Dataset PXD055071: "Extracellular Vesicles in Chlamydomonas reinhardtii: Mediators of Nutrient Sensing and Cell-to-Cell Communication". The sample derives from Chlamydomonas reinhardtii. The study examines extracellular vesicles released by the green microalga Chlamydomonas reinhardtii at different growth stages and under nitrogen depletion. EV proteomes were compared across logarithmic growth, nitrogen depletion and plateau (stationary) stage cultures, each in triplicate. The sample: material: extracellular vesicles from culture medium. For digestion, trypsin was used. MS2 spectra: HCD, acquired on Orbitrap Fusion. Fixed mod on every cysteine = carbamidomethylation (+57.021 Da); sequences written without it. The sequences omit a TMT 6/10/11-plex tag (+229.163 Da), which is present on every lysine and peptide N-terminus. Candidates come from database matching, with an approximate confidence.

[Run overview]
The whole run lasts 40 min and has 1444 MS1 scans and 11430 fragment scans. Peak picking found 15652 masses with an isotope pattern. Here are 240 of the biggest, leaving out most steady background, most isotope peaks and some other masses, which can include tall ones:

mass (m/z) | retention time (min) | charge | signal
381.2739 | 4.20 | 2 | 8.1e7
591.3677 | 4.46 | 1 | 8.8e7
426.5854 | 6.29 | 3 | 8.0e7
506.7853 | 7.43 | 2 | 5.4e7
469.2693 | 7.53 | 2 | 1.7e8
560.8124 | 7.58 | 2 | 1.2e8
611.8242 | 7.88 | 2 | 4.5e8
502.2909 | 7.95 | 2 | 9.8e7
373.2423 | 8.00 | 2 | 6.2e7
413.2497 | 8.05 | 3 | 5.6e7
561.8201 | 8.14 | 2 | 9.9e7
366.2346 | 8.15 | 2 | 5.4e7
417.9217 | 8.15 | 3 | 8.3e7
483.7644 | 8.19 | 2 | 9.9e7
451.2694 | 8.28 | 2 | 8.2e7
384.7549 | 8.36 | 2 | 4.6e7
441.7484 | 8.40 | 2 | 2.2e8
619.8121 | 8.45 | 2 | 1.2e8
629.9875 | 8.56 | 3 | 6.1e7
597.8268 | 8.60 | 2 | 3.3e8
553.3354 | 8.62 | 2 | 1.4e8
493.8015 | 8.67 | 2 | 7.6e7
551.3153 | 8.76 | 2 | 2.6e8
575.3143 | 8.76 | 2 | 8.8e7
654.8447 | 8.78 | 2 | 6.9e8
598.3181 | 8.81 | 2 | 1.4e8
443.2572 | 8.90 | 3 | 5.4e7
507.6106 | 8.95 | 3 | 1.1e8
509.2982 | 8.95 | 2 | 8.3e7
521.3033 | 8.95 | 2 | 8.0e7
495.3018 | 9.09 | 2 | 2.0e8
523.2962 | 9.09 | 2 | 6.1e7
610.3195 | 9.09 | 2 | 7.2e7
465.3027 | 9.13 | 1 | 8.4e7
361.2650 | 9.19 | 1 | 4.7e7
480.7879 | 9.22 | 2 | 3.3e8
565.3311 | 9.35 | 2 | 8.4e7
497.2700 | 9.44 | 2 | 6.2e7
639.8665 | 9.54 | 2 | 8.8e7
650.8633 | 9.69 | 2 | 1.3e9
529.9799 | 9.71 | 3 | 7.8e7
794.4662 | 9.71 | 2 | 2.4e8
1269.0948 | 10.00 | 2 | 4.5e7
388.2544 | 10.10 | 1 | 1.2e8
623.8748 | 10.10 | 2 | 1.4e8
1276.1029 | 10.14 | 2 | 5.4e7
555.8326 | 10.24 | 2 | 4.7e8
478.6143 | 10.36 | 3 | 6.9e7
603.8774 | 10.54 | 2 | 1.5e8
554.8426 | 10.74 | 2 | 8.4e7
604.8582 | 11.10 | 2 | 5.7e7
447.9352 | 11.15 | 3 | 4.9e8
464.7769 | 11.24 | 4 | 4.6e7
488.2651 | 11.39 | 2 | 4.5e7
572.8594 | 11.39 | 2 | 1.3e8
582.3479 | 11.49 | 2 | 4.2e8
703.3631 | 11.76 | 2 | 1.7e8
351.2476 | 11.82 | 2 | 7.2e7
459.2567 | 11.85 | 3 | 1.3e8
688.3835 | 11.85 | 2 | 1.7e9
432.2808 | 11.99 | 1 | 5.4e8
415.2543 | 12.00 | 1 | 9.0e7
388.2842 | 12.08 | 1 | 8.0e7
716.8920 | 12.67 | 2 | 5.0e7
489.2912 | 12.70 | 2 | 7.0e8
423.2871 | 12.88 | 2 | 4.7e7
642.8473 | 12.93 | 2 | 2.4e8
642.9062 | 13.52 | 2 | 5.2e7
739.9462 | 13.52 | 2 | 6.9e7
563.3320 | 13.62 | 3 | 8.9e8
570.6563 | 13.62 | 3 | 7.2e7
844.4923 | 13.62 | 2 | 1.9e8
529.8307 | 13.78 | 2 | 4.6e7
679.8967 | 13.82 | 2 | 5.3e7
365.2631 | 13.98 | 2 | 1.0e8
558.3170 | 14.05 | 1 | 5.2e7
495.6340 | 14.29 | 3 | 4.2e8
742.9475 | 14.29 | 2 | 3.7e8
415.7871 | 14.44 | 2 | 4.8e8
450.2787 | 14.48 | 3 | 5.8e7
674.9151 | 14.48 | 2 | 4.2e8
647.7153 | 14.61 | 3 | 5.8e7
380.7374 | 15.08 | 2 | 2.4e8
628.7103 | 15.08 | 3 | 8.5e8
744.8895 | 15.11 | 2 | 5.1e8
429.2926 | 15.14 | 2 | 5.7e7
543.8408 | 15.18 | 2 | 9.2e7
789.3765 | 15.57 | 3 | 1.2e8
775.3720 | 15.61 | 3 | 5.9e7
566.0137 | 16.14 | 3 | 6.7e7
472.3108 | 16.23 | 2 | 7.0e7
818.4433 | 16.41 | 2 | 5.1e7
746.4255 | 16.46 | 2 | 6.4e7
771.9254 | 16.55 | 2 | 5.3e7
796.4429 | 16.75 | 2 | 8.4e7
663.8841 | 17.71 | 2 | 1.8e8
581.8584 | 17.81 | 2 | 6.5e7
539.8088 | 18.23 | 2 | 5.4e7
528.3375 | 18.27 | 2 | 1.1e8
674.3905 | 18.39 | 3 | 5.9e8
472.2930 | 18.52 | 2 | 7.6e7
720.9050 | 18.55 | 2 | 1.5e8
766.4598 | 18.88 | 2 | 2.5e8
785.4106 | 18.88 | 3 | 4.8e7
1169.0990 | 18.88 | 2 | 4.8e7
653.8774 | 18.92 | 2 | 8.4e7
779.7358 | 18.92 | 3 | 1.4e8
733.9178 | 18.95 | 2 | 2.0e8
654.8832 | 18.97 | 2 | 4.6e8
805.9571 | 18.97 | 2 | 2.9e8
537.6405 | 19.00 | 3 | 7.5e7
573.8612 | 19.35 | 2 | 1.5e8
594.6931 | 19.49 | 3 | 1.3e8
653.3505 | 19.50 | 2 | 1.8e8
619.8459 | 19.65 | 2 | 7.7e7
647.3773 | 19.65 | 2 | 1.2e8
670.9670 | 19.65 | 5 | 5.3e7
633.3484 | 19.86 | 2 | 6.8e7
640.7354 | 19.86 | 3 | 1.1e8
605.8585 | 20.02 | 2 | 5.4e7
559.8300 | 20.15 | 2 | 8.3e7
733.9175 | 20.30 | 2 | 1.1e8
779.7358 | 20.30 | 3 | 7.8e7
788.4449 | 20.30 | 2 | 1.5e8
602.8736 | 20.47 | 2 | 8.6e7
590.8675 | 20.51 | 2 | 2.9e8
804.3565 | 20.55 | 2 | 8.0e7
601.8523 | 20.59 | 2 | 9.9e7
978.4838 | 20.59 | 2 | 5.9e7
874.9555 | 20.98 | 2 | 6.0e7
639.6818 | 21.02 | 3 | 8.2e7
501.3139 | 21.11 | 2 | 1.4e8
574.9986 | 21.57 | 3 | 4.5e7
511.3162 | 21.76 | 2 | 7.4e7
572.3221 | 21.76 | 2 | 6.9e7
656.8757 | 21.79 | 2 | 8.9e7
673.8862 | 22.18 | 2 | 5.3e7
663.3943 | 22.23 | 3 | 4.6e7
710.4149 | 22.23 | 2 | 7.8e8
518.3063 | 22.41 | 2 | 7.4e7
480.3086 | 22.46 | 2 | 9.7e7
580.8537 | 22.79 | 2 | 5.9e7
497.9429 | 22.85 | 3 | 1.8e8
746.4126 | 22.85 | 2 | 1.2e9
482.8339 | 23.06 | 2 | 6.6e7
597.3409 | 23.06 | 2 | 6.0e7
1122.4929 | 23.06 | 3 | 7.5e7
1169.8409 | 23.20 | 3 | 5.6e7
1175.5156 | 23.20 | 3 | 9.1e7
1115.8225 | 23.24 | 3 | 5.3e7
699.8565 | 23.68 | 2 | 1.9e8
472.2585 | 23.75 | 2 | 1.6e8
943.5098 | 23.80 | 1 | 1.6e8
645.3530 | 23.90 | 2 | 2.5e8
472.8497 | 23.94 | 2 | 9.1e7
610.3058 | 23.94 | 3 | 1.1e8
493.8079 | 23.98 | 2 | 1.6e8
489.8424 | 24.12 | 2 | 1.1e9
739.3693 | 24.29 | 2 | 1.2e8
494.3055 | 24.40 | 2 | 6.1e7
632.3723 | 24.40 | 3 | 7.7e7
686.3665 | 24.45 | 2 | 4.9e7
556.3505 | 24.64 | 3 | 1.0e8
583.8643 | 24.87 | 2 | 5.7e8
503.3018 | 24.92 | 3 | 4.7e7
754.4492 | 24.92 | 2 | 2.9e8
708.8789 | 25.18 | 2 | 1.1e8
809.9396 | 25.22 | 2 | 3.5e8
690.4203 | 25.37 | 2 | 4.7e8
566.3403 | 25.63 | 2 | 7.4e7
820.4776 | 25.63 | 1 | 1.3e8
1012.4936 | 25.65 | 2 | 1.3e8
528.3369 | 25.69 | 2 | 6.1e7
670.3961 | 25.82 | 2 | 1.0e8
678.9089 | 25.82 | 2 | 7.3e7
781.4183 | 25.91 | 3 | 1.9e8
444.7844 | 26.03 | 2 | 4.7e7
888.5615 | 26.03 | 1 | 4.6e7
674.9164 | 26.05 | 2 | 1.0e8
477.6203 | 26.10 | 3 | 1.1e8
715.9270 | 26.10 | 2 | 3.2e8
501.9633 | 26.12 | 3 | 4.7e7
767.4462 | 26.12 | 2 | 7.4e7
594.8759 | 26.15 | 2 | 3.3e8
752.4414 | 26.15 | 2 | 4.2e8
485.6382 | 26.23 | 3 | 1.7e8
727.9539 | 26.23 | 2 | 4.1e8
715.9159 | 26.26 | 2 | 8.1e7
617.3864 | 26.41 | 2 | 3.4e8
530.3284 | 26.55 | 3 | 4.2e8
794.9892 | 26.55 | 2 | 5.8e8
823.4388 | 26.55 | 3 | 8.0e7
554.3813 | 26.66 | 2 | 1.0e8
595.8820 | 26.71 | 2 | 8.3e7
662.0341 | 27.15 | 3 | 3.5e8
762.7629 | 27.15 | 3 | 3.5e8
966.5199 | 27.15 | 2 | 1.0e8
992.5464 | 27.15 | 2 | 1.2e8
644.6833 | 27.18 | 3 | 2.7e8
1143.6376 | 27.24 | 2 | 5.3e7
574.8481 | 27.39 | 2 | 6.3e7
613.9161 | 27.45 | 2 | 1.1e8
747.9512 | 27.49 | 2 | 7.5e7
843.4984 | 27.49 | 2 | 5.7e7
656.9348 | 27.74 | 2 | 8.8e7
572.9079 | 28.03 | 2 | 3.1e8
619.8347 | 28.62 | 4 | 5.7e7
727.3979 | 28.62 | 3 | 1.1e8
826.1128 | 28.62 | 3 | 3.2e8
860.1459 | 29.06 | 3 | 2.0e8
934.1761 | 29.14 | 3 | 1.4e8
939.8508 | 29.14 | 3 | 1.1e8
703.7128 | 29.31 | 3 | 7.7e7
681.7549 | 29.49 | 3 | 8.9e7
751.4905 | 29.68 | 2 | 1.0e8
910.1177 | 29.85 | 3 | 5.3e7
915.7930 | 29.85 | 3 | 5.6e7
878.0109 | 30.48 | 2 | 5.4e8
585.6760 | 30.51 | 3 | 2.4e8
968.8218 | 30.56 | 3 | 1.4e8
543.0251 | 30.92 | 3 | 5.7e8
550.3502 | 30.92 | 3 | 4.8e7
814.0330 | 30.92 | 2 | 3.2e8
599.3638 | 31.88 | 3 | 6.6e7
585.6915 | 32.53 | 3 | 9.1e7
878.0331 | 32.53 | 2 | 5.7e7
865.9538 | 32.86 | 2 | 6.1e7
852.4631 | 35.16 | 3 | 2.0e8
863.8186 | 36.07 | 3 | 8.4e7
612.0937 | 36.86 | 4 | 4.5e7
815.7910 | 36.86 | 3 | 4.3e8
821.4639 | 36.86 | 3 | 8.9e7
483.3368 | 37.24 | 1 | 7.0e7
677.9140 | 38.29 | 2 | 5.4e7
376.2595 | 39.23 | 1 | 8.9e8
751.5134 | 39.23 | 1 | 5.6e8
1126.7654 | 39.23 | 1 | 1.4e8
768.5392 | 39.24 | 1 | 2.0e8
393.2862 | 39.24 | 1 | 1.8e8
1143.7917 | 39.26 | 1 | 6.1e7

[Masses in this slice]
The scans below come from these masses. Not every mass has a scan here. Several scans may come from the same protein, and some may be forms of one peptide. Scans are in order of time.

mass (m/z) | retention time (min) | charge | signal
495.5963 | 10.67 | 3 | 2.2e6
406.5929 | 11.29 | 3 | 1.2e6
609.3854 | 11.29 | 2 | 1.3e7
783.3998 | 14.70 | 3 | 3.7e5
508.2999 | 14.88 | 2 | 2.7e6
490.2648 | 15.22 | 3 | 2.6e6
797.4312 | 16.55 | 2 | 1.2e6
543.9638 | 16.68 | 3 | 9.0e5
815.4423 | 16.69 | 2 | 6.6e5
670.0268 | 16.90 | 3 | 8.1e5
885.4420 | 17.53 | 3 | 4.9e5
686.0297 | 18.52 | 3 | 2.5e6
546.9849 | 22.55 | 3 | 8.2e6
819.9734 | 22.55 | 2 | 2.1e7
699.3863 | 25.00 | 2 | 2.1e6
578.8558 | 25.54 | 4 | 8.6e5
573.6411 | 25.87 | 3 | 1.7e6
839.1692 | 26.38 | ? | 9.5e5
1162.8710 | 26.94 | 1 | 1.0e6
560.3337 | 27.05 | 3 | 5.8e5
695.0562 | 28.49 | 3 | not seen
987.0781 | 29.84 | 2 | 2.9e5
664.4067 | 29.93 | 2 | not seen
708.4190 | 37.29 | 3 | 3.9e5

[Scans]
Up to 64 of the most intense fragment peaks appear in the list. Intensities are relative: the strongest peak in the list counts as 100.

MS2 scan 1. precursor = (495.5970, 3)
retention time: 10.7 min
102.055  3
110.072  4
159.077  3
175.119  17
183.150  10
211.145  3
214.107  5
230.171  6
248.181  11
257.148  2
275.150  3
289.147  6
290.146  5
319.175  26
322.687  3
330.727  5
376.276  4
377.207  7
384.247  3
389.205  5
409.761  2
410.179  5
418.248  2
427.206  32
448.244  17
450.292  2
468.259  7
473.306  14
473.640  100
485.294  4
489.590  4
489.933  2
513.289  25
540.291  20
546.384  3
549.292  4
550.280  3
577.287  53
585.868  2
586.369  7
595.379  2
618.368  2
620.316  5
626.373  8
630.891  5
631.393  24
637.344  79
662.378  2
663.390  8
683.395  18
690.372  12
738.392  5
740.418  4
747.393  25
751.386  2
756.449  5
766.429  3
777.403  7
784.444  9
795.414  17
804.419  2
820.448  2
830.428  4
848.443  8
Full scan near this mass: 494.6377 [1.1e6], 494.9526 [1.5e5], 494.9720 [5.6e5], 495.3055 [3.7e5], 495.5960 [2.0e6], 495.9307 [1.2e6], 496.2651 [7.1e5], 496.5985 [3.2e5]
Best candidate: M[+15.9949]AEIGTPIHDR
Estimated confidence: confident, 99%
Peak annotations: [(637.344, "y5"), (577.287, "b3"), (427.206, "y3"), (319.175, "y5(2+)"), (513.289, "b3-CH4SO"), (747.393, "b5"), (540.291, "y4"), (683.395, "b5-CH4SO"), (175.119, "y1"), (448.244, "b2"), (795.414, "y7"), (690.372, "b4"), (183.150, "internal PI-CO"), (784.444, "b6-CH4SO"), (626.373, "b4-CH4SO"), (848.443, "b6"), (777.403, "y7-H2O"), (377.207, "b1"), (230.171, "cleaved tag"), (410.179, "y3-NH3"), (214.107, "y3(2+)"), (620.316, "y5-NH3"), (738.392, "y6"), (290.146, "y2"), (389.205, "y7-H2O(2+)"), (110.072, "immonium H"), (489.590, "parent-H2O(3+)"), (549.292, "a3"), (830.428, "b6-H2O"), (384.247, "b2-CH4SO"), (102.055, "immonium E"), (159.077, "internal GT"), (211.145, "internal PI"), (662.378, "a4"), (820.448, "a6")]

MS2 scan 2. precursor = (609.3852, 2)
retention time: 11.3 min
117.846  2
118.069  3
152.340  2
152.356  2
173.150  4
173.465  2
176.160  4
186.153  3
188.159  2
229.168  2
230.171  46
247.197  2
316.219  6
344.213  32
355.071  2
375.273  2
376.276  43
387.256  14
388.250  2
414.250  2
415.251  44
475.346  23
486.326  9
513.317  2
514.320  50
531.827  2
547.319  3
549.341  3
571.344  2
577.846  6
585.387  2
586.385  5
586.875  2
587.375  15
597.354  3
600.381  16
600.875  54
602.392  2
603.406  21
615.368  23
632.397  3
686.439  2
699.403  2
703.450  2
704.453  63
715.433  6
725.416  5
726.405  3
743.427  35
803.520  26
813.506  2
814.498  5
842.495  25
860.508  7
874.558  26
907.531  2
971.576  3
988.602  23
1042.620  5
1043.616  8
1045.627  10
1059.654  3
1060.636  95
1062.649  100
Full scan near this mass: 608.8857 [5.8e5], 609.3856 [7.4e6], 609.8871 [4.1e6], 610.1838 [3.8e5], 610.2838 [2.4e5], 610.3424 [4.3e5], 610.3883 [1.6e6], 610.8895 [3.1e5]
Best candidate: NAVTQVK
Estimated confidence: confident, 99%
Peak annotations: [(704.453, "y4"), (600.875, "parent-NH3(2+)"), (514.320, "b3"), (230.171, "cleaved tag"), (415.251, "b2"), (376.276, "y1"), (743.427, "b5"), (344.213, "b1"), (874.558, "y6"), (803.520, "y5"), (842.495, "b6"), (615.368, "b4"), (475.346, "y2"), (603.406, "y3"), (600.381, "parent-H2O(2+)"), (587.375, "a4"), (387.256, "a2"), (486.326, "a3"), (316.219, "a1"), (715.433, "a5"), (814.498, "a6"), (725.416, "b5-H2O"), (726.405, "b5-NH3"), (597.354, "b4-H2O"), (686.439, "y4-H2O")]

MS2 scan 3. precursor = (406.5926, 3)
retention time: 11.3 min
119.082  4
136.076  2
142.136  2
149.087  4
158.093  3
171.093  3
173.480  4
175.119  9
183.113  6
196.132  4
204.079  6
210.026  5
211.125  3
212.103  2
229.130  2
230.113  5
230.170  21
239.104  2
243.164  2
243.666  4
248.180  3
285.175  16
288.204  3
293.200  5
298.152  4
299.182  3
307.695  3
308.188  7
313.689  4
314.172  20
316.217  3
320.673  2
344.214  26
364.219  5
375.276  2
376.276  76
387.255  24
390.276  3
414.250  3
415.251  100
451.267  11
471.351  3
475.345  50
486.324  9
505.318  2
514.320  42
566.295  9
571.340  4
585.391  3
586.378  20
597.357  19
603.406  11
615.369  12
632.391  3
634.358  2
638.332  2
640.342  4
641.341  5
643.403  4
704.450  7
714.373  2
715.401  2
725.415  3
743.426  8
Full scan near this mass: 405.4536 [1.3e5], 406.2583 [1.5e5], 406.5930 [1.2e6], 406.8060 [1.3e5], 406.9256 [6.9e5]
Same neutral mass as scan 2, in a different charge state and at about the same time. Shared peaks include scan 2's b2, b3, b4, b5, y1, y2, y3 and y4.
Best candidate: NAVTQVK
Estimated confidence: confident, 99%
Peak annotations: [(415.251, "b2"), (376.276, "y1"), (475.345, "y2"), (514.320, "b3"), (344.214, "b1"), (387.255, "a2"), (230.170, "cleaved tag"), (586.378, "y3-NH3"), (597.357, "b4-H2O"), (615.369, "b4"), (603.406, "y3"), (486.324, "a3"), (743.426, "b5"), (704.450, "y4"), (230.113, "internal TQ"), (585.391, "y3-H2O"), (316.217, "a1"), (725.415, "b5-H2O"), (212.103, "internal TQ-H2O")]

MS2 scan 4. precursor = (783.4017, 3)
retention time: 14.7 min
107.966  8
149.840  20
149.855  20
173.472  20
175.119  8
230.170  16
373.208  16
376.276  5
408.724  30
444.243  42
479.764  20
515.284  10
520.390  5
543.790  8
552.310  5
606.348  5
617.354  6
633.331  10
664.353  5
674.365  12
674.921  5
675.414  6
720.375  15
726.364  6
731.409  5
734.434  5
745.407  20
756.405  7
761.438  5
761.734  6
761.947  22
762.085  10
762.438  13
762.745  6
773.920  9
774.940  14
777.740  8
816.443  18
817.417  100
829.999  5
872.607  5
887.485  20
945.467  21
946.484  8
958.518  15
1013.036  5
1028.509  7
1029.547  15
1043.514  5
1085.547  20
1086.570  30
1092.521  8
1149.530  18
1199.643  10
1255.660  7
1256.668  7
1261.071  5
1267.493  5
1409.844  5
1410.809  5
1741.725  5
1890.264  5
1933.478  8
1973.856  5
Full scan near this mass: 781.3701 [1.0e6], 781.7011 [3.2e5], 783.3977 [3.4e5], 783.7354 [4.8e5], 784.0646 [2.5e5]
Best candidate: SQTAGAAAAAGLGM[+15.9949]GAPSGTGGSVR
Estimated confidence: confident, 99%
Peak annotations: [(817.417, "y9"), (1086.570, "b11"), (945.467, "y11"), (887.485, "b8"), (745.407, "b6"), (1149.530, "y13"), (816.443, "b7"), (230.170, "cleaved tag"), (720.375, "y8"), (1029.547, "b10"), (958.518, "b9"), (674.365, "b5"), (1199.643, "b12"), (633.331, "y7"), (175.119, "y1"), (1092.521, "y12"), (1256.668, "b13"), (1028.509, "y12-CH4SO"), (617.354, "b4")]

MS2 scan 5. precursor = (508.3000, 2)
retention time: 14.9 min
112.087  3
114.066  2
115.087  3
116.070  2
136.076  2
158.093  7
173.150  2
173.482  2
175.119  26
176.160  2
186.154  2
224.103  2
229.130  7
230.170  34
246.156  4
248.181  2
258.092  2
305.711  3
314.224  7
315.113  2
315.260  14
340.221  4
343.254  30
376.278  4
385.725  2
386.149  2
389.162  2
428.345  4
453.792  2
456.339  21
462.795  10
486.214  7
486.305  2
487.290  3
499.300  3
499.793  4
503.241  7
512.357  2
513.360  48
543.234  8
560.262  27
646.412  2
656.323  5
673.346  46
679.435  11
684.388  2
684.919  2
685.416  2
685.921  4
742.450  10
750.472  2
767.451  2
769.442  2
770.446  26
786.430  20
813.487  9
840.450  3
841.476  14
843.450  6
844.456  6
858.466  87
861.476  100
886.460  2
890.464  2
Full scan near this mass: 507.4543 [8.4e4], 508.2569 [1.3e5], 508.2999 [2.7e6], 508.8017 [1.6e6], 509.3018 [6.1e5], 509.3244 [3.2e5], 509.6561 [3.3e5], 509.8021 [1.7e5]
Best candidate: LLGPCAR
Estimated confidence: confident, 98%
Peak annotations: [(513.360, "b3"), (673.346, "y6"), (230.170, "cleaved tag"), (343.254, "b1"), (560.262, "y5"), (770.446, "b5"), (175.119, "y1"), (456.339, "b2"), (315.260, "a1"), (841.476, "b6"), (742.450, "a5"), (813.487, "a6"), (543.234, "y5-NH3"), (486.214, "y4-NH3"), (229.130, "y2-NH3"), (503.241, "y4"), (158.093, "y1-NH3"), (656.323, "y6-NH3"), (246.156, "y2"), (428.345, "a2"), (112.087, "immonium R-NH3"), (499.300, "parent-H2O(2+)"), (315.113, "internal GPC"), (258.092, "internal PC"), (389.162, "y3-NH3"), (386.149, "internal GPCA")]

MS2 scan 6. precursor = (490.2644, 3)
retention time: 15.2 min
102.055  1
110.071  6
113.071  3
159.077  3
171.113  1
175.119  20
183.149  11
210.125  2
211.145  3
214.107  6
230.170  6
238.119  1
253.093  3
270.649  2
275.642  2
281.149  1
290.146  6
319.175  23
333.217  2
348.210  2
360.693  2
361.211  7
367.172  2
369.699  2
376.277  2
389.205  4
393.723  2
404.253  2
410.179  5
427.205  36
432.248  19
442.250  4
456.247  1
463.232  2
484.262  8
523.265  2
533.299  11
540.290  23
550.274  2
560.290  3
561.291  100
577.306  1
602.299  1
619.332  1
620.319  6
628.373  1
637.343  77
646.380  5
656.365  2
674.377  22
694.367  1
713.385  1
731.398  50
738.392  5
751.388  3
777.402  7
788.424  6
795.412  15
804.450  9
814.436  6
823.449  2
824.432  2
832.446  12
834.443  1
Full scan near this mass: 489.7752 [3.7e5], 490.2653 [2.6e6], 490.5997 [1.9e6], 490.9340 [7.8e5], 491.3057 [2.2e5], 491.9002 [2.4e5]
Against scan 1, this peptide measures about 16.00 Da lighter. Shared peaks include scan 1's y2, y3, y3(2+), y4, y5, y5(2+), y6 and y7. Moved by the same mass: that scan's b1 to 361.211, b2 to 432.248, b3 to 561.291, b4 to 674.377, b5 to 731.398.
Best candidate: MAEIGTPIHDR
Estimated confidence: confident, 99%
Peak annotations: [(561.291, "b3"), (637.343, "y5"), (731.398, "b5"), (427.205, "y3"), (540.290, "y4"), (319.175, "y5(2+)"), (674.377, "b4"), (175.119, "y1"), (432.248, "b2"), (795.412, "y7"), (832.446, "b6"), (183.149, "internal PI-CO"), (533.299, "a3"), (804.450, "a6"), (484.262, "parent-H2O(3+)"), (777.402, "y7-H2O"), (361.211, "b1"), (290.146, "y2"), (214.107, "y3(2+)"), (620.319, "y5-NH3"), (814.436, "b6-H2O"), (230.170, "cleaved tag"), (110.071, "immonium H"), (410.179, "y3-NH3"), (646.380, "a4"), (738.392, "y6"), (389.205, "y7-H2O(2+)"), (253.093, "internal HD"), (159.077, "internal GT"), (211.145, "internal PI"), (333.217, "a1"), (463.232, "internal PIHD"), (404.253, "a2"), (270.649, "y4(2+)"), (656.365, "b4-H2O"), (360.693, "y6-H2O(2+)"), (369.699, "y6(2+)"), (523.265, "y4-NH3"), (102.055, "immonium E"), (713.385, "b5-H2O"), (171.113, "internal IG"), (619.332, "y5-H2O")]

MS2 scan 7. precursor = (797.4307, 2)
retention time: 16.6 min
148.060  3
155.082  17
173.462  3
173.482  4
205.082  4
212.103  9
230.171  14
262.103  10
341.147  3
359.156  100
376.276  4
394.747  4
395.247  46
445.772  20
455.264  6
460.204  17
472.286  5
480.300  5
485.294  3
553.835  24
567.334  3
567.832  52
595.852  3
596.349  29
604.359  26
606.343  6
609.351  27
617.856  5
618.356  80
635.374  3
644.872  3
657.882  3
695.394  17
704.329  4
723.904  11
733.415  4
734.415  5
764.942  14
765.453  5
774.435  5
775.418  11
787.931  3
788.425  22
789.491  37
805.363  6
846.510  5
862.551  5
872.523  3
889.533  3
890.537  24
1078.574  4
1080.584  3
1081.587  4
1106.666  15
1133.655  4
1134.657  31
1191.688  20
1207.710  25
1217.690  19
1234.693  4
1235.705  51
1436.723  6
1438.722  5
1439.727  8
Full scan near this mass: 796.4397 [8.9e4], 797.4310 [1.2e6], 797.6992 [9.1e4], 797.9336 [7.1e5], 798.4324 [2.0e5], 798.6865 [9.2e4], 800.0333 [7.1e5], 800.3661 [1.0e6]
Best candidate: SKDTPFTPGGE
Estimated confidence: confident, 99%
Peak annotations: [(359.156, "y4"), (618.356, "b7(2+)"), (567.832, "b6(2+)"), (1235.705, "b7"), (789.491, "b3"), (1134.657, "b6"), (609.351, "b7-H2O(2+)"), (1207.710, "a7"), (890.537, "b4"), (788.425, "parent-H2O(2+)"), (1217.690, "b7-H2O"), (460.204, "y5"), (695.394, "b9(2+)"), (155.082, "internal PG"), (1106.666, "a6"), (230.171, "cleaved tag"), (723.904, "b10(2+)"), (262.103, "y3"), (212.103, "internal PGG"), (704.329, "y7"), (205.082, "y2"), (485.294, "b5-H2O(2+)"), (341.147, "y4-H2O"), (872.523, "b4-H2O"), (148.060, "y1"), (657.882, "b8-H2O(2+)")]

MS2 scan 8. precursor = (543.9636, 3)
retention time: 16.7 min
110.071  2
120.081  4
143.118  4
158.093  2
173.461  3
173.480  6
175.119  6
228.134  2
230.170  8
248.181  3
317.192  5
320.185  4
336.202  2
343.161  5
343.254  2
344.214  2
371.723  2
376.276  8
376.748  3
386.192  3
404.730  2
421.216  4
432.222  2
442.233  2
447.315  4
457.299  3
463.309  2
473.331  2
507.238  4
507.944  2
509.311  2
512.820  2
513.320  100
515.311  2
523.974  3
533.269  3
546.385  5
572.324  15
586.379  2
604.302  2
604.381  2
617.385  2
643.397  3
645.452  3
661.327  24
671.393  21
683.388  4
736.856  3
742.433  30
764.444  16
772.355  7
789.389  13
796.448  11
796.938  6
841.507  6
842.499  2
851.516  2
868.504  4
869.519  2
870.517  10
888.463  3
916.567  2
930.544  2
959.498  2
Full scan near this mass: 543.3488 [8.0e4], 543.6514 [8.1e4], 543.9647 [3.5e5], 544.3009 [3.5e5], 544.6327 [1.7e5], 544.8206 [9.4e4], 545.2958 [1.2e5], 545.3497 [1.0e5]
Best candidate: ADVGVAVQGATDAAR
Estimated confidence: confident, 99%
Peak annotations: [(742.433, "b6"), (661.327, "y7"), (671.393, "b5"), (572.324, "b4"), (789.389, "y8"), (230.170, "cleaved tag"), (772.355, "y8-NH3"), (175.119, "y1"), (841.507, "b7"), (317.192, "y3"), (533.269, "y5"), (888.463, "y9"), (643.397, "a5"), (386.192, "y8-H2O(2+)"), (515.311, "b3"), (604.302, "y6"), (228.134, "internal GVA"), (158.093, "y1-NH3"), (959.498, "y10"), (432.222, "y4")]

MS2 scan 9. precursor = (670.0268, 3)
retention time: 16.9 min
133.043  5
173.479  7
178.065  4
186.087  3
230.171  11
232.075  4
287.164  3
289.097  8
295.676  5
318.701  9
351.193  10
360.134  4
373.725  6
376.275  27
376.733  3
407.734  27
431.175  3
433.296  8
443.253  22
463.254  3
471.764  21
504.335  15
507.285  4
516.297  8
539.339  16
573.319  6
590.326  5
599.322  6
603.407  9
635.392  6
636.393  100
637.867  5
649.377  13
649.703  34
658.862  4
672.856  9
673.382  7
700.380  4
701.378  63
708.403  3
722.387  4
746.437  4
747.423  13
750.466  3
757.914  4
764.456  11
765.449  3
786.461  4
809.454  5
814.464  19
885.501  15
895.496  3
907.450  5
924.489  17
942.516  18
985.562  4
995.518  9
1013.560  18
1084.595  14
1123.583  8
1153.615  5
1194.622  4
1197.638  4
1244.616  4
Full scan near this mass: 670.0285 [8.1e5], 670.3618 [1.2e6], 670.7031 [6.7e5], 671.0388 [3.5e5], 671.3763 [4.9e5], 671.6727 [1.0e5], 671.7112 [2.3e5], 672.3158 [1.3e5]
Best candidate: GTGAGQLAGAACQPYK
Estimated confidence: confident, 99%
Peak annotations: [(636.393, "y3"), (701.378, "b6"), (376.275, "y1"), (814.464, "b7"), (942.516, "b9"), (1013.560, "b10"), (924.489, "y5"), (539.339, "y2"), (885.501, "b8"), (1084.595, "b11"), (747.423, "y4-NH3"), (764.456, "y4"), (230.171, "cleaved tag"), (995.518, "y6"), (318.701, "y3(2+)"), (1123.583, "y8"), (289.097, "internal CQ"), (516.297, "b4"), (673.382, "a6"), (573.319, "b5"), (133.043, "immonium C(cam)"), (907.450, "y5-NH3"), (232.075, "internal AC"), (746.437, "y4-H2O"), (360.134, "internal ACQ"), (1194.622, "y9"), (1244.616, "b12"), (985.562, "a10"), (186.087, "internal GQ")]

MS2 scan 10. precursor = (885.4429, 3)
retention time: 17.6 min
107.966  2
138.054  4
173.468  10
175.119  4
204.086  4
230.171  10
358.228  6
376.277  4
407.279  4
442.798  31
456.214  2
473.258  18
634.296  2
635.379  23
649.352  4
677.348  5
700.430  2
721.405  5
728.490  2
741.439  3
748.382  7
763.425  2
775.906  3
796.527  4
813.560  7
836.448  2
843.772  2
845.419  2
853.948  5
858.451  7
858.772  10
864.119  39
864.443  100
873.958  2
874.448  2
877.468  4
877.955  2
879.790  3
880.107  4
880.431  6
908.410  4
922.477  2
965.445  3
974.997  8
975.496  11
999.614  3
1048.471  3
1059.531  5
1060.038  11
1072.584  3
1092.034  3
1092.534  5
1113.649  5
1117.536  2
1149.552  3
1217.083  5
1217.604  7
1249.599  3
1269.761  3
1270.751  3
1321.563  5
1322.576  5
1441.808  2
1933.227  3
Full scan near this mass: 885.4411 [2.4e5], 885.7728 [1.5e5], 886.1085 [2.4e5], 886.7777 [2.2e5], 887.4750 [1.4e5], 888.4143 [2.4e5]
Best candidate: QN[+0.9840]GFACGM[+15.9949]TGDGVNDAPALKR
Estimated confidence: confident, 99%
Peak annotations: [(442.798, "y6(2+)"), (635.379, "y10(2+)"), (473.258, "b2"), (230.171, "cleaved tag"), (813.560, "y5"), (748.382, "b5"), (358.228, "b1"), (1113.649, "y8"), (677.348, "b4"), (1322.576, "b11-CH4SO+i"), (721.405, "y12(2+)"), (1321.563, "b11-CH4SO"), (175.119, "y1"), (796.527, "y5-NH3"), (908.410, "b6"), (407.279, "y5(2+)"), (649.352, "a4"), (999.614, "y7"), (965.445, "b7"), (1269.761, "y10"), (1048.471, "b8-CH4SO"), (1441.808, "y12"), (836.448, "y14-H2O(2+)"), (873.958, "y15(2+)"), (763.425, "y13-NH3(2+)")]

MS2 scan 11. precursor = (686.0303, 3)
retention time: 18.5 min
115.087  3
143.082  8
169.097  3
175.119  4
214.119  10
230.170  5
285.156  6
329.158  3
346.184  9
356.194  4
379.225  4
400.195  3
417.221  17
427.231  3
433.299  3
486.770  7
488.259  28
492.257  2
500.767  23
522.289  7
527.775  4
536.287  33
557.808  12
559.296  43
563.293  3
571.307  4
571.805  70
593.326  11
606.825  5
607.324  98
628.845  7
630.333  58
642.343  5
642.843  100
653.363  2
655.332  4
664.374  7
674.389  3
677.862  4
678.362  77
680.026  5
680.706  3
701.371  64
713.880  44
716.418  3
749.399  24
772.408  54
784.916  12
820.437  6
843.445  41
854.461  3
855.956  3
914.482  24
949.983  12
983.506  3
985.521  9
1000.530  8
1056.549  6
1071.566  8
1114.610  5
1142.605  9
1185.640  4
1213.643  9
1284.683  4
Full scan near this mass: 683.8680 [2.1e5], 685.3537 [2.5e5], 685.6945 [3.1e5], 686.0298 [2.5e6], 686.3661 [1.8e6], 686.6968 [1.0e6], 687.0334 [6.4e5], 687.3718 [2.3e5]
Best candidate: LREEGGEAAAAAAAAAAGGGR
Estimated confidence: confident, 99%
Peak annotations: [(642.843, "b11(2+)"), (607.324, "b10(2+)"), (678.362, "b12(2+)"), (571.805, "b9(2+)"), (701.371, "y9"), (630.333, "y8"), (772.408, "y10"), (713.880, "b13(2+)"), (559.296, "y7"), (843.445, "y11"), (536.287, "b8(2+)"), (488.259, "y6"), (749.399, "b14(2+)"), (914.482, "y12"), (500.767, "b7(2+)"), (417.221, "y5"), (784.916, "b15(2+)"), (214.119, "internal AAA"), (1142.605, "b9"), (346.184, "y4"), (1213.643, "b10"), (985.521, "y13"), (1071.566, "b8"), (1000.530, "b7"), (143.082, "internal AA"), (285.156, "internal AAAA"), (820.437, "b16(2+)"), (1056.549, "y14"), (680.026, "parent-H2O(3+)"), (1114.610, "a9"), (230.170, "cleaved tag"), (1185.640, "a10"), (379.225, "b4(2+)"), (175.119, "y1"), (527.775, "b8-NH3(2+)"), (1284.683, "b11"), (563.293, "b9-NH3(2+)"), (115.087, "internal AA-CO"), (329.158, "y4-NH3"), (983.506, "b7-NH3"), (854.461, "b6-NH3"), (855.956, "b17(2+)"), (400.195, "y5-NH3"), (492.257, "b7-NH3(2+)")]

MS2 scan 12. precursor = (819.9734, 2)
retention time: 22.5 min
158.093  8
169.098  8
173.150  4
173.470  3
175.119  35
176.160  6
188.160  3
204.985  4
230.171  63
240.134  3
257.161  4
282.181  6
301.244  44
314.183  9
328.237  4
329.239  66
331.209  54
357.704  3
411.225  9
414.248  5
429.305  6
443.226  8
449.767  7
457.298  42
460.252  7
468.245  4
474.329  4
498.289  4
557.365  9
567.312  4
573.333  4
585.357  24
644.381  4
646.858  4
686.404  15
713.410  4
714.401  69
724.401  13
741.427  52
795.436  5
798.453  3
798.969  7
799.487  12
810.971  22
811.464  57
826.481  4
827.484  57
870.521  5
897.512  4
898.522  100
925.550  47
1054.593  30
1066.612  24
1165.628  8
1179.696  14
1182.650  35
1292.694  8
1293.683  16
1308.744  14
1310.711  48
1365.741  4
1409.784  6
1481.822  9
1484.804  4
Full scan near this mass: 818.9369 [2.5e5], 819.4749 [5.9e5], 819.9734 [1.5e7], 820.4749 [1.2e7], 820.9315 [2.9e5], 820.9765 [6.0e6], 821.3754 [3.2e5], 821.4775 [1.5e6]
Best candidate: VQQEIAPAIEGVR
Estimated confidence: confident, 99%
Peak annotations: [(898.522, "b6"), (714.401, "b4"), (329.239, "b1"), (230.171, "cleaved tag"), (827.484, "b5"), (811.464, "parent-NH3(2+)"), (331.209, "y3"), (741.427, "y7"), (1310.711, "y12"), (925.550, "y9"), (301.244, "a1"), (457.298, "b2"), (175.119, "y1"), (1182.650, "y11"), (1054.593, "y10"), (1066.612, "b8"), (585.357, "b3"), (810.971, "parent-H2O(2+)"), (1293.683, "y12-NH3"), (686.404, "a4"), (1308.744, "b10"), (1179.696, "b9"), (724.401, "y7-NH3"), (799.487, "a5"), (314.183, "y3-NH3"), (557.365, "a3"), (411.225, "internal EIAP"), (158.093, "y1-NH3"), (1292.694, "y12-H2O"), (1165.628, "y11-NH3"), (169.098, "internal AP"), (443.226, "y4-NH3"), (460.252, "y4"), (429.305, "a2"), (282.181, "internal IAP"), (795.436, "y8-NH3"), (870.521, "a6"), (646.858, "y12-H2O(2+)"), (468.245, "internal PAIEG"), (573.333, "y5"), (257.161, "y2-NH3"), (567.312, "internal PAIEGV"), (240.134, "internal APA")]

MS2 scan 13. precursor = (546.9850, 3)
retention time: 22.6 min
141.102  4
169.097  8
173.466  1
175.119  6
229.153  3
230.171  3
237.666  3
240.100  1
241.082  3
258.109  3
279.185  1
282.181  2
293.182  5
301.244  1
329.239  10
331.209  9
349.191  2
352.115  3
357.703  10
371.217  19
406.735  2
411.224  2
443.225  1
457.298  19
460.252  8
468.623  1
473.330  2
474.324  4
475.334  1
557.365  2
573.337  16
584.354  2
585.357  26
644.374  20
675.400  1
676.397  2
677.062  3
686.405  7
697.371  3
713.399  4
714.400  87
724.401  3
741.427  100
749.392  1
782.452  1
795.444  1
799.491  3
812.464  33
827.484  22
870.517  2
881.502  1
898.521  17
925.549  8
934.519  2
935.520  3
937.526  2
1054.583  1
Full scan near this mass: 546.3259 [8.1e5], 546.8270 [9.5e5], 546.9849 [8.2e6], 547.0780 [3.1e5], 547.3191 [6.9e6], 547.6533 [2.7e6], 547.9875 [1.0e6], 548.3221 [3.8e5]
The same neutral mass as scan 12, in a different charge state and at about the same time. Recurring here: scan 12's b6, y1, y3, y4, y5, y7, y9 and y10.
Best candidate: VQQEIAPAIEGVR
Estimated confidence: confident, 99%
Peak annotations: [(741.427, "y7"), (714.400, "b4"), (812.464, "y8"), (585.357, "b3"), (827.484, "b5"), (644.374, "y6"), (371.217, "y7(2+)"), (457.298, "b2"), (898.521, "b6"), (573.337, "y5"), (329.239, "b1"), (331.209, "y3"), (925.549, "y9"), (460.252, "y4"), (169.097, "internal AP"), (686.405, "a4"), (175.119, "y1"), (141.102, "internal AP-CO"), (799.491, "a5"), (724.401, "y7-NH3"), (230.171, "cleaved tag"), (258.109, "internal QE"), (697.371, "b4-NH3"), (406.735, "y8(2+)"), (557.365, "a3"), (411.224, "internal EIAP"), (282.181, "internal IAP"), (795.444, "y8-NH3"), (240.100, "internal QE-H2O"), (443.225, "y4-NH3"), (1054.583, "y10"), (301.244, "a1"), (881.502, "b6-NH3")]

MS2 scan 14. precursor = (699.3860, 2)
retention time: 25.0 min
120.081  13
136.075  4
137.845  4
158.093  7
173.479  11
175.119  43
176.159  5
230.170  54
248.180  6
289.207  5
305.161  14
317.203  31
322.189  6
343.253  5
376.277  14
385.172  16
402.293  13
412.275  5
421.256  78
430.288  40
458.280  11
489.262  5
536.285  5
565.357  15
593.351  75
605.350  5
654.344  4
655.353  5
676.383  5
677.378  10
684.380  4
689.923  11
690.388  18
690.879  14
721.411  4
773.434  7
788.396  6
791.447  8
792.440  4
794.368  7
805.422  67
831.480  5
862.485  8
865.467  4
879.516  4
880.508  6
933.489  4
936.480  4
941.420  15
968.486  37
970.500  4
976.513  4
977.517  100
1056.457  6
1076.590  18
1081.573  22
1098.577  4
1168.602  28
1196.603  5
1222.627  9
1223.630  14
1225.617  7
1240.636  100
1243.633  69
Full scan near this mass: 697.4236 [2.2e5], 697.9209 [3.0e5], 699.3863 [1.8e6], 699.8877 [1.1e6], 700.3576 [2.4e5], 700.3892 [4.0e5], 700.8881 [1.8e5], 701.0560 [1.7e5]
Best candidate: SLYPTADVFR
Estimated confidence: confident, 99%
Peak annotations: [(977.517, "b7"), (421.256, "y3"), (593.351, "b3"), (805.422, "y7"), (230.170, "cleaved tag"), (175.119, "y1"), (430.288, "b2"), (968.486, "y8"), (317.203, "b1"), (1081.573, "y9"), (1076.590, "b8"), (690.388, "parent-H2O(2+)"), (385.172, "internal PTAD"), (565.357, "a3"), (690.879, "parent-NH3(2+)"), (305.161, "y2-NH3"), (402.293, "a2"), (120.081, "immonium F"), (791.447, "b5"), (862.485, "b6"), (158.093, "y1-NH3"), (773.434, "b5-H2O"), (788.396, "y7-NH3"), (322.189, "y2"), (289.207, "a1"), (536.285, "y4"), (412.275, "b2-H2O"), (136.075, "immonium Y")]

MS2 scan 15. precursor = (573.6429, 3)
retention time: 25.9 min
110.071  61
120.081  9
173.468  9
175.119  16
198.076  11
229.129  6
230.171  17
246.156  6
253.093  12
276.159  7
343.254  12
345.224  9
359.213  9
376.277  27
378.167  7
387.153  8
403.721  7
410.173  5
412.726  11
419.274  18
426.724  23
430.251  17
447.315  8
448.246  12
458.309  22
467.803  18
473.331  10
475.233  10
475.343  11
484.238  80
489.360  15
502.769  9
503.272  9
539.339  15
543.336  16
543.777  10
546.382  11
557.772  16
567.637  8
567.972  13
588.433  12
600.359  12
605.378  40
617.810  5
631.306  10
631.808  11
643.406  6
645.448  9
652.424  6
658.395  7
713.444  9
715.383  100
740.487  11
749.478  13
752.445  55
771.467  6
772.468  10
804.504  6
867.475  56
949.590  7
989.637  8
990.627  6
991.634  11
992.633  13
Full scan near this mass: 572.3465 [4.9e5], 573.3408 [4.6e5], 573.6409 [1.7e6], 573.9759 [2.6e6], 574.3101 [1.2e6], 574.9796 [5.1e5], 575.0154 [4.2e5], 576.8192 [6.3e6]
Best candidate: EAIGDHDFFLVAR
Estimated confidence: confident, 99%
Peak annotations: [(715.383, "b5"), (484.238, "b7(2+)"), (110.071, "immonium H"), (867.475, "y7"), (752.445, "y6"), (605.378, "y5"), (426.724, "b6(2+)"), (458.309, "y4"), (230.171, "cleaved tag"), (430.251, "b2"), (543.336, "b3"), (175.119, "y1"), (557.772, "b8(2+)"), (567.972, "parent-H2O(3+)+i"), (600.359, "b4"), (253.093, "internal DH"), (631.808, "b9(2+)+i"), (631.306, "b9(2+)"), (475.233, "b7-H2O(2+)"), (345.224, "y3"), (503.272, "y8(2+)+i"), (359.213, "b1"), (502.769, "y8(2+)"), (120.081, "immonium F"), (567.637, "parent-H2O(3+)"), (246.156, "y2"), (229.129, "y2-NH3"), (410.173, "internal DFF")]

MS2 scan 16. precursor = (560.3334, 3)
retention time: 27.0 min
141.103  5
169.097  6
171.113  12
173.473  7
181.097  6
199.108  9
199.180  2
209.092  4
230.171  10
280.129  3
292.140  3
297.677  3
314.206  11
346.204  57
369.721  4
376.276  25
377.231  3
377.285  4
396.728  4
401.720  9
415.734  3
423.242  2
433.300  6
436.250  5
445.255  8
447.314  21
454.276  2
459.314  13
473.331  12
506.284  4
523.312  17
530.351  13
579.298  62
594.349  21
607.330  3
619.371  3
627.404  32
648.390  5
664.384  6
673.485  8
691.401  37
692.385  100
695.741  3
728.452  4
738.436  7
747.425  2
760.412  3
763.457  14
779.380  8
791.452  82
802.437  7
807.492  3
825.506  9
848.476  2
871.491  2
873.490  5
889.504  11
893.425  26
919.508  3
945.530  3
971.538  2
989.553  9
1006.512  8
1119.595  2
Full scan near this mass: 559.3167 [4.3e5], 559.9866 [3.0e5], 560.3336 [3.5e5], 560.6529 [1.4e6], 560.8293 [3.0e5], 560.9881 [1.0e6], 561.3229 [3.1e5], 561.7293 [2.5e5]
Best candidate: M[+31.9898]ITGDNILIAK
Estimated confidence: tentative, 40%
Also possible: something else - tentative, 60%
Peak annotations: [(893.425, "b6"), (376.276, "y1"), (447.314, "y2"), (230.171, "cleaved tag"), (1006.512, "b7"), (779.380, "b5"), (673.485, "y4"), (506.284, "b2"), (607.330, "b3"), (1119.595, "b8")]

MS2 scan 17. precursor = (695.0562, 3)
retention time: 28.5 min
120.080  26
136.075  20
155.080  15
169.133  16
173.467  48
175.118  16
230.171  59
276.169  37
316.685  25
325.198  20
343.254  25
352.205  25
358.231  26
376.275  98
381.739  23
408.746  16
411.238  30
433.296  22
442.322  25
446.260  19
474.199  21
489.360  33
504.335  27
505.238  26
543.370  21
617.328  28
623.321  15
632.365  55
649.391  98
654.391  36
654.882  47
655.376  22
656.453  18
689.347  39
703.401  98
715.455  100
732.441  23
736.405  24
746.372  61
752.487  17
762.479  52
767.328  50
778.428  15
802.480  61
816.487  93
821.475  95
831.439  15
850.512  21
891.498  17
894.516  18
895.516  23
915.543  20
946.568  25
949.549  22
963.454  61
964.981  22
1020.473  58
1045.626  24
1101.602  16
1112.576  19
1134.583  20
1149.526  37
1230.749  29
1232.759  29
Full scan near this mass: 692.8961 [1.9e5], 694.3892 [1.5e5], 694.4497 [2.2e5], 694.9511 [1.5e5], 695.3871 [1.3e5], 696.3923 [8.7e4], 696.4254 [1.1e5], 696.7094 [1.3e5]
Best candidate: GPPPALEGDAFSPELK
Estimated confidence: confident, 99%
Peak annotations: [(715.455, "y4"), (376.275, "y1"), (649.391, "b5"), (802.480, "y5"), (230.171, "cleaved tag"), (762.479, "b6"), (489.360, "y2"), (358.231, "y4(2+)"), (120.080, "immonium F"), (949.549, "y6"), (1134.583, "b10"), (891.498, "b7")]

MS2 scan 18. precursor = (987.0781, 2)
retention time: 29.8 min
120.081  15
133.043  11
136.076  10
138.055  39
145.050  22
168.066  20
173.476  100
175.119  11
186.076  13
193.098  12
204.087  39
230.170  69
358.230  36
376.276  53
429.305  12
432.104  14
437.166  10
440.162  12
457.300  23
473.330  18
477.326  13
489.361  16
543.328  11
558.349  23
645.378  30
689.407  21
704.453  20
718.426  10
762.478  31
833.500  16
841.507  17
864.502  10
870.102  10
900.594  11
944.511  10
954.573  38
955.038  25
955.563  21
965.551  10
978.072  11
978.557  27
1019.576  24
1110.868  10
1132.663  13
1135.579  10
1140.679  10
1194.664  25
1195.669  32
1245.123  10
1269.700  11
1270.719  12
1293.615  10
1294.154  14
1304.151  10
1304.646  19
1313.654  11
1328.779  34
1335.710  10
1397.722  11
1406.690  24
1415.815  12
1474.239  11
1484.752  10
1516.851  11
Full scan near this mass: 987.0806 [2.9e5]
Best candidate: QVTSPVLWENTIK
Estimated confidence: confident, 99%
Peak annotations: [(230.170, "cleaved tag"), (376.276, "y1"), (954.573, "b7"), (358.230, "b1"), (1328.779, "y9"), (645.378, "b4"), (978.557, "parent-NH3(2+)"), (1019.576, "y6"), (558.349, "b3"), (457.300, "b2"), (704.453, "y4"), (841.507, "b6"), (489.361, "y2"), (833.500, "y5"), (1132.663, "y7"), (1415.815, "y10"), (429.305, "a2"), (978.072, "parent-H2O(2+)"), (1269.700, "b9"), (1516.851, "y11"), (1140.679, "b8")]

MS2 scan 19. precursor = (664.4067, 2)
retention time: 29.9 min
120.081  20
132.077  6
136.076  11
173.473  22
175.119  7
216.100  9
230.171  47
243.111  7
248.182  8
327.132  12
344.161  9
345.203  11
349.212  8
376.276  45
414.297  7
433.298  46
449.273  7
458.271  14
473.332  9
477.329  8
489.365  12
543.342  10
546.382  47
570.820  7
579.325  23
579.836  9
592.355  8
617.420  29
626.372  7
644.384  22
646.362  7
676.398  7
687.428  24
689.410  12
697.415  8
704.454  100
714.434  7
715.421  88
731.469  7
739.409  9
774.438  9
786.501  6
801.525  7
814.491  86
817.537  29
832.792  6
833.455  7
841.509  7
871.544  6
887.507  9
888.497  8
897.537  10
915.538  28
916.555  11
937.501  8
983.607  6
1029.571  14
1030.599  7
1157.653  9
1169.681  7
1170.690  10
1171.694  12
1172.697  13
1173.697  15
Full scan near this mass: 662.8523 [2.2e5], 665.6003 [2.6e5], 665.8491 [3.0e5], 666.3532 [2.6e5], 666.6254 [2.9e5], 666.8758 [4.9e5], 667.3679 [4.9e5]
Best candidate: DIAFYIK
Estimated confidence: fairly confident, 90%
Peak annotations: [(230.171, "cleaved tag"), (376.276, "y1"), (120.081, "immonium F"), (489.365, "y2"), (345.203, "b1"), (136.076, "immonium Y"), (676.398, "b4"), (983.607, "y6")]

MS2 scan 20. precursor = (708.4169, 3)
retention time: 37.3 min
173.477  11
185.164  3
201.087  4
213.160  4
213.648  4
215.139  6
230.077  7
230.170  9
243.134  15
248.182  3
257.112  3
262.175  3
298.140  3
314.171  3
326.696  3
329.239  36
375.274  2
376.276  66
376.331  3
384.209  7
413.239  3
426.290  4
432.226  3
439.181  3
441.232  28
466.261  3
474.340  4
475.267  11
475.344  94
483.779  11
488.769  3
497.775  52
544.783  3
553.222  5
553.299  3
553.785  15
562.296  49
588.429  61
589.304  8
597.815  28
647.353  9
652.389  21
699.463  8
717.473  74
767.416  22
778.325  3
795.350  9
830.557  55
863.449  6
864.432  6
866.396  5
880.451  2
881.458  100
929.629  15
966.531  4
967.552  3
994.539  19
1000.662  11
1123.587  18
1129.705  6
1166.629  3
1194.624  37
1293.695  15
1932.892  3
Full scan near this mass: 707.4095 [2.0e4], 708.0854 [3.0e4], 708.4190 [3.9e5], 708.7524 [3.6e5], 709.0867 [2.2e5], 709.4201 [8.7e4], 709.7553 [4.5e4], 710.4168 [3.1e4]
Best candidate: VPPEDNIEAVLEIVK
Estimated confidence: confident, 99%
Peak annotations: [(881.458, "b6"), (475.344, "y2"), (717.473, "y4"), (376.276, "y1"), (588.429, "y3"), (830.557, "y5"), (1194.624, "b9"), (329.239, "b1"), (767.416, "b5"), (652.389, "b4"), (994.539, "b7"), (1123.587, "b8"), (1293.695, "b10"), (243.134, "internal IE"), (929.629, "y6"), (1000.662, "y7"), (230.170, "cleaved tag"), (699.463, "y4-H2O"), (230.077, "internal DN"), (215.139, "internal IE-CO"), (863.449, "b6-H2O"), (1129.705, "y8"), (864.432, "b6-NH3"), (553.222, "internal PPEDN"), (201.087, "internal EA"), (426.290, "b2"), (213.160, "internal VL"), (439.181, "internal PPED"), (1166.629, "a9"), (185.164, "internal VL-CO"), (413.239, "internal IEAV"), (314.171, "internal IEA")]

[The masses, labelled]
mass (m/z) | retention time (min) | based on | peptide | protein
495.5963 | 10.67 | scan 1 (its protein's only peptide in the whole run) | M[+15.9949]AEIGTPIHDR | Uncharacterized protein (A8IYA1) (rests on one peptide)
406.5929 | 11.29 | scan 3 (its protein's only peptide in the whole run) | NAVTQVK | Granulins domain-containing protein (A8I5R9) (rests on one peptide)
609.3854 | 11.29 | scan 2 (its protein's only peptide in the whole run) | NAVTQVK | Granulins domain-containing protein (A8I5R9) (rests on one peptide)
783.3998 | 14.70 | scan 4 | SQTAGAAAAAGLGM[+15.9949]GAPSGTGGSVR | non-specific serine/threonine protein kinase (A0A2K3D6M8)
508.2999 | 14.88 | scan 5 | LLGPCAR | non-specific serine/threonine protein kinase (A0A2K3D6M8)
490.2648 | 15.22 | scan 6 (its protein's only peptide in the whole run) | MAEIGTPIHDR | Uncharacterized protein (A8IYA1) (rests on one peptide)
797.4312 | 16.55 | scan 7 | SKDTPFTPGGE | Dynein 11 kDa light chain, flagellar outer arm (Q39579)
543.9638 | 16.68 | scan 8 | ADVGVAVQGATDAAR | Plasma membrane ATPase (A8IFK0)
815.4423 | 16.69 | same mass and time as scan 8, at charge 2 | ADVGVAVQGATDAAR | Plasma membrane ATPase (A8IFK0)
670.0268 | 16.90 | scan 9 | GTGAGQLAGAACQPYK | Pherophorin domain-containing protein (A0A2K3D8W3)
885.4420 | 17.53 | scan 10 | QN[+0.9840]GFACGM[+15.9949]TGDGVNDAPALKR | Plasma membrane ATPase (A8IFK0)
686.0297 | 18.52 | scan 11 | LREEGGEAAAAAAAAAAGGGR | Pherophorin domain-containing protein (A0A2K3D8W3)
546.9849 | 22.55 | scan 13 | VQQEIAPAIEGVR | Plasma membrane ATPase (A8IFK0)
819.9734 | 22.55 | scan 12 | VQQEIAPAIEGVR | Plasma membrane ATPase (A8IFK0)
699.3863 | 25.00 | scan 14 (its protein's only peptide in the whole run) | SLYPTADVFR | Uncharacterized protein (A0A2K3CS96) (rests on one peptide)
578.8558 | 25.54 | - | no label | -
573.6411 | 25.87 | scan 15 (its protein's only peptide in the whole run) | EAIGDHDFFLVAR | Uncharacterized protein (A8IXQ5) (rests on one peptide)
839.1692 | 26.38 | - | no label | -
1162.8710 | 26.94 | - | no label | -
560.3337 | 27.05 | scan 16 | M[+31.9898]ITGDNILIAK (only a guess) | Plasma membrane ATPase (A8IFK0), if the peptide is right
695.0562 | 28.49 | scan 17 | GPPPALEGDAFSPELK | non-specific serine/threonine protein kinase (A0A2K3D6M8)
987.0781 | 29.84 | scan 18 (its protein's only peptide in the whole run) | QVTSPVLWENTIK | Malonyl-CoA:ACP transacylase (MAT) domain-containing protein (A0A2K3CY26) (rests on one peptide)
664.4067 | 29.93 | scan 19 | DIAFYIK | Dynein 11 kDa light chain, flagellar outer arm (Q39579)
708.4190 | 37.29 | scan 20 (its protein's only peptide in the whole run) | VPPEDNIEAVLEIVK | MI domain-containing protein (A0A2K3D4R1) (rests on one peptide)

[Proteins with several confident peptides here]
- Scans 4, 5 and 17: 3 peptides of non-specific serine/threonine protein kinase (CHLRE_12g544400v5, A0A2K3D6M8). These scans cover residues 223-238, 754-760 and 894-918 of its 919 residues.
- Scans 7 and 19: 2 peptides of Dynein 11 kDa light chain, flagellar outer arm (Q39579). These scans cover residues 52-58 and 110-120 of its 120 residues.
- Scans 8, 10, 12 and 13: 3 peptides of Plasma membrane ATPase (CHLRE_03g164600v5, A8IFK0). These scans cover residues 567-602 and 1037-1049 of its 1081 residues. Scan 16 may belong here too.
- Scans 9 and 11: 2 peptides of Pherophorin domain-containing protein (CHLRE_11g482952v5, A0A2K3D8W3). These scans cover residues 214-229 and 1664-1684 of its 2349 residues.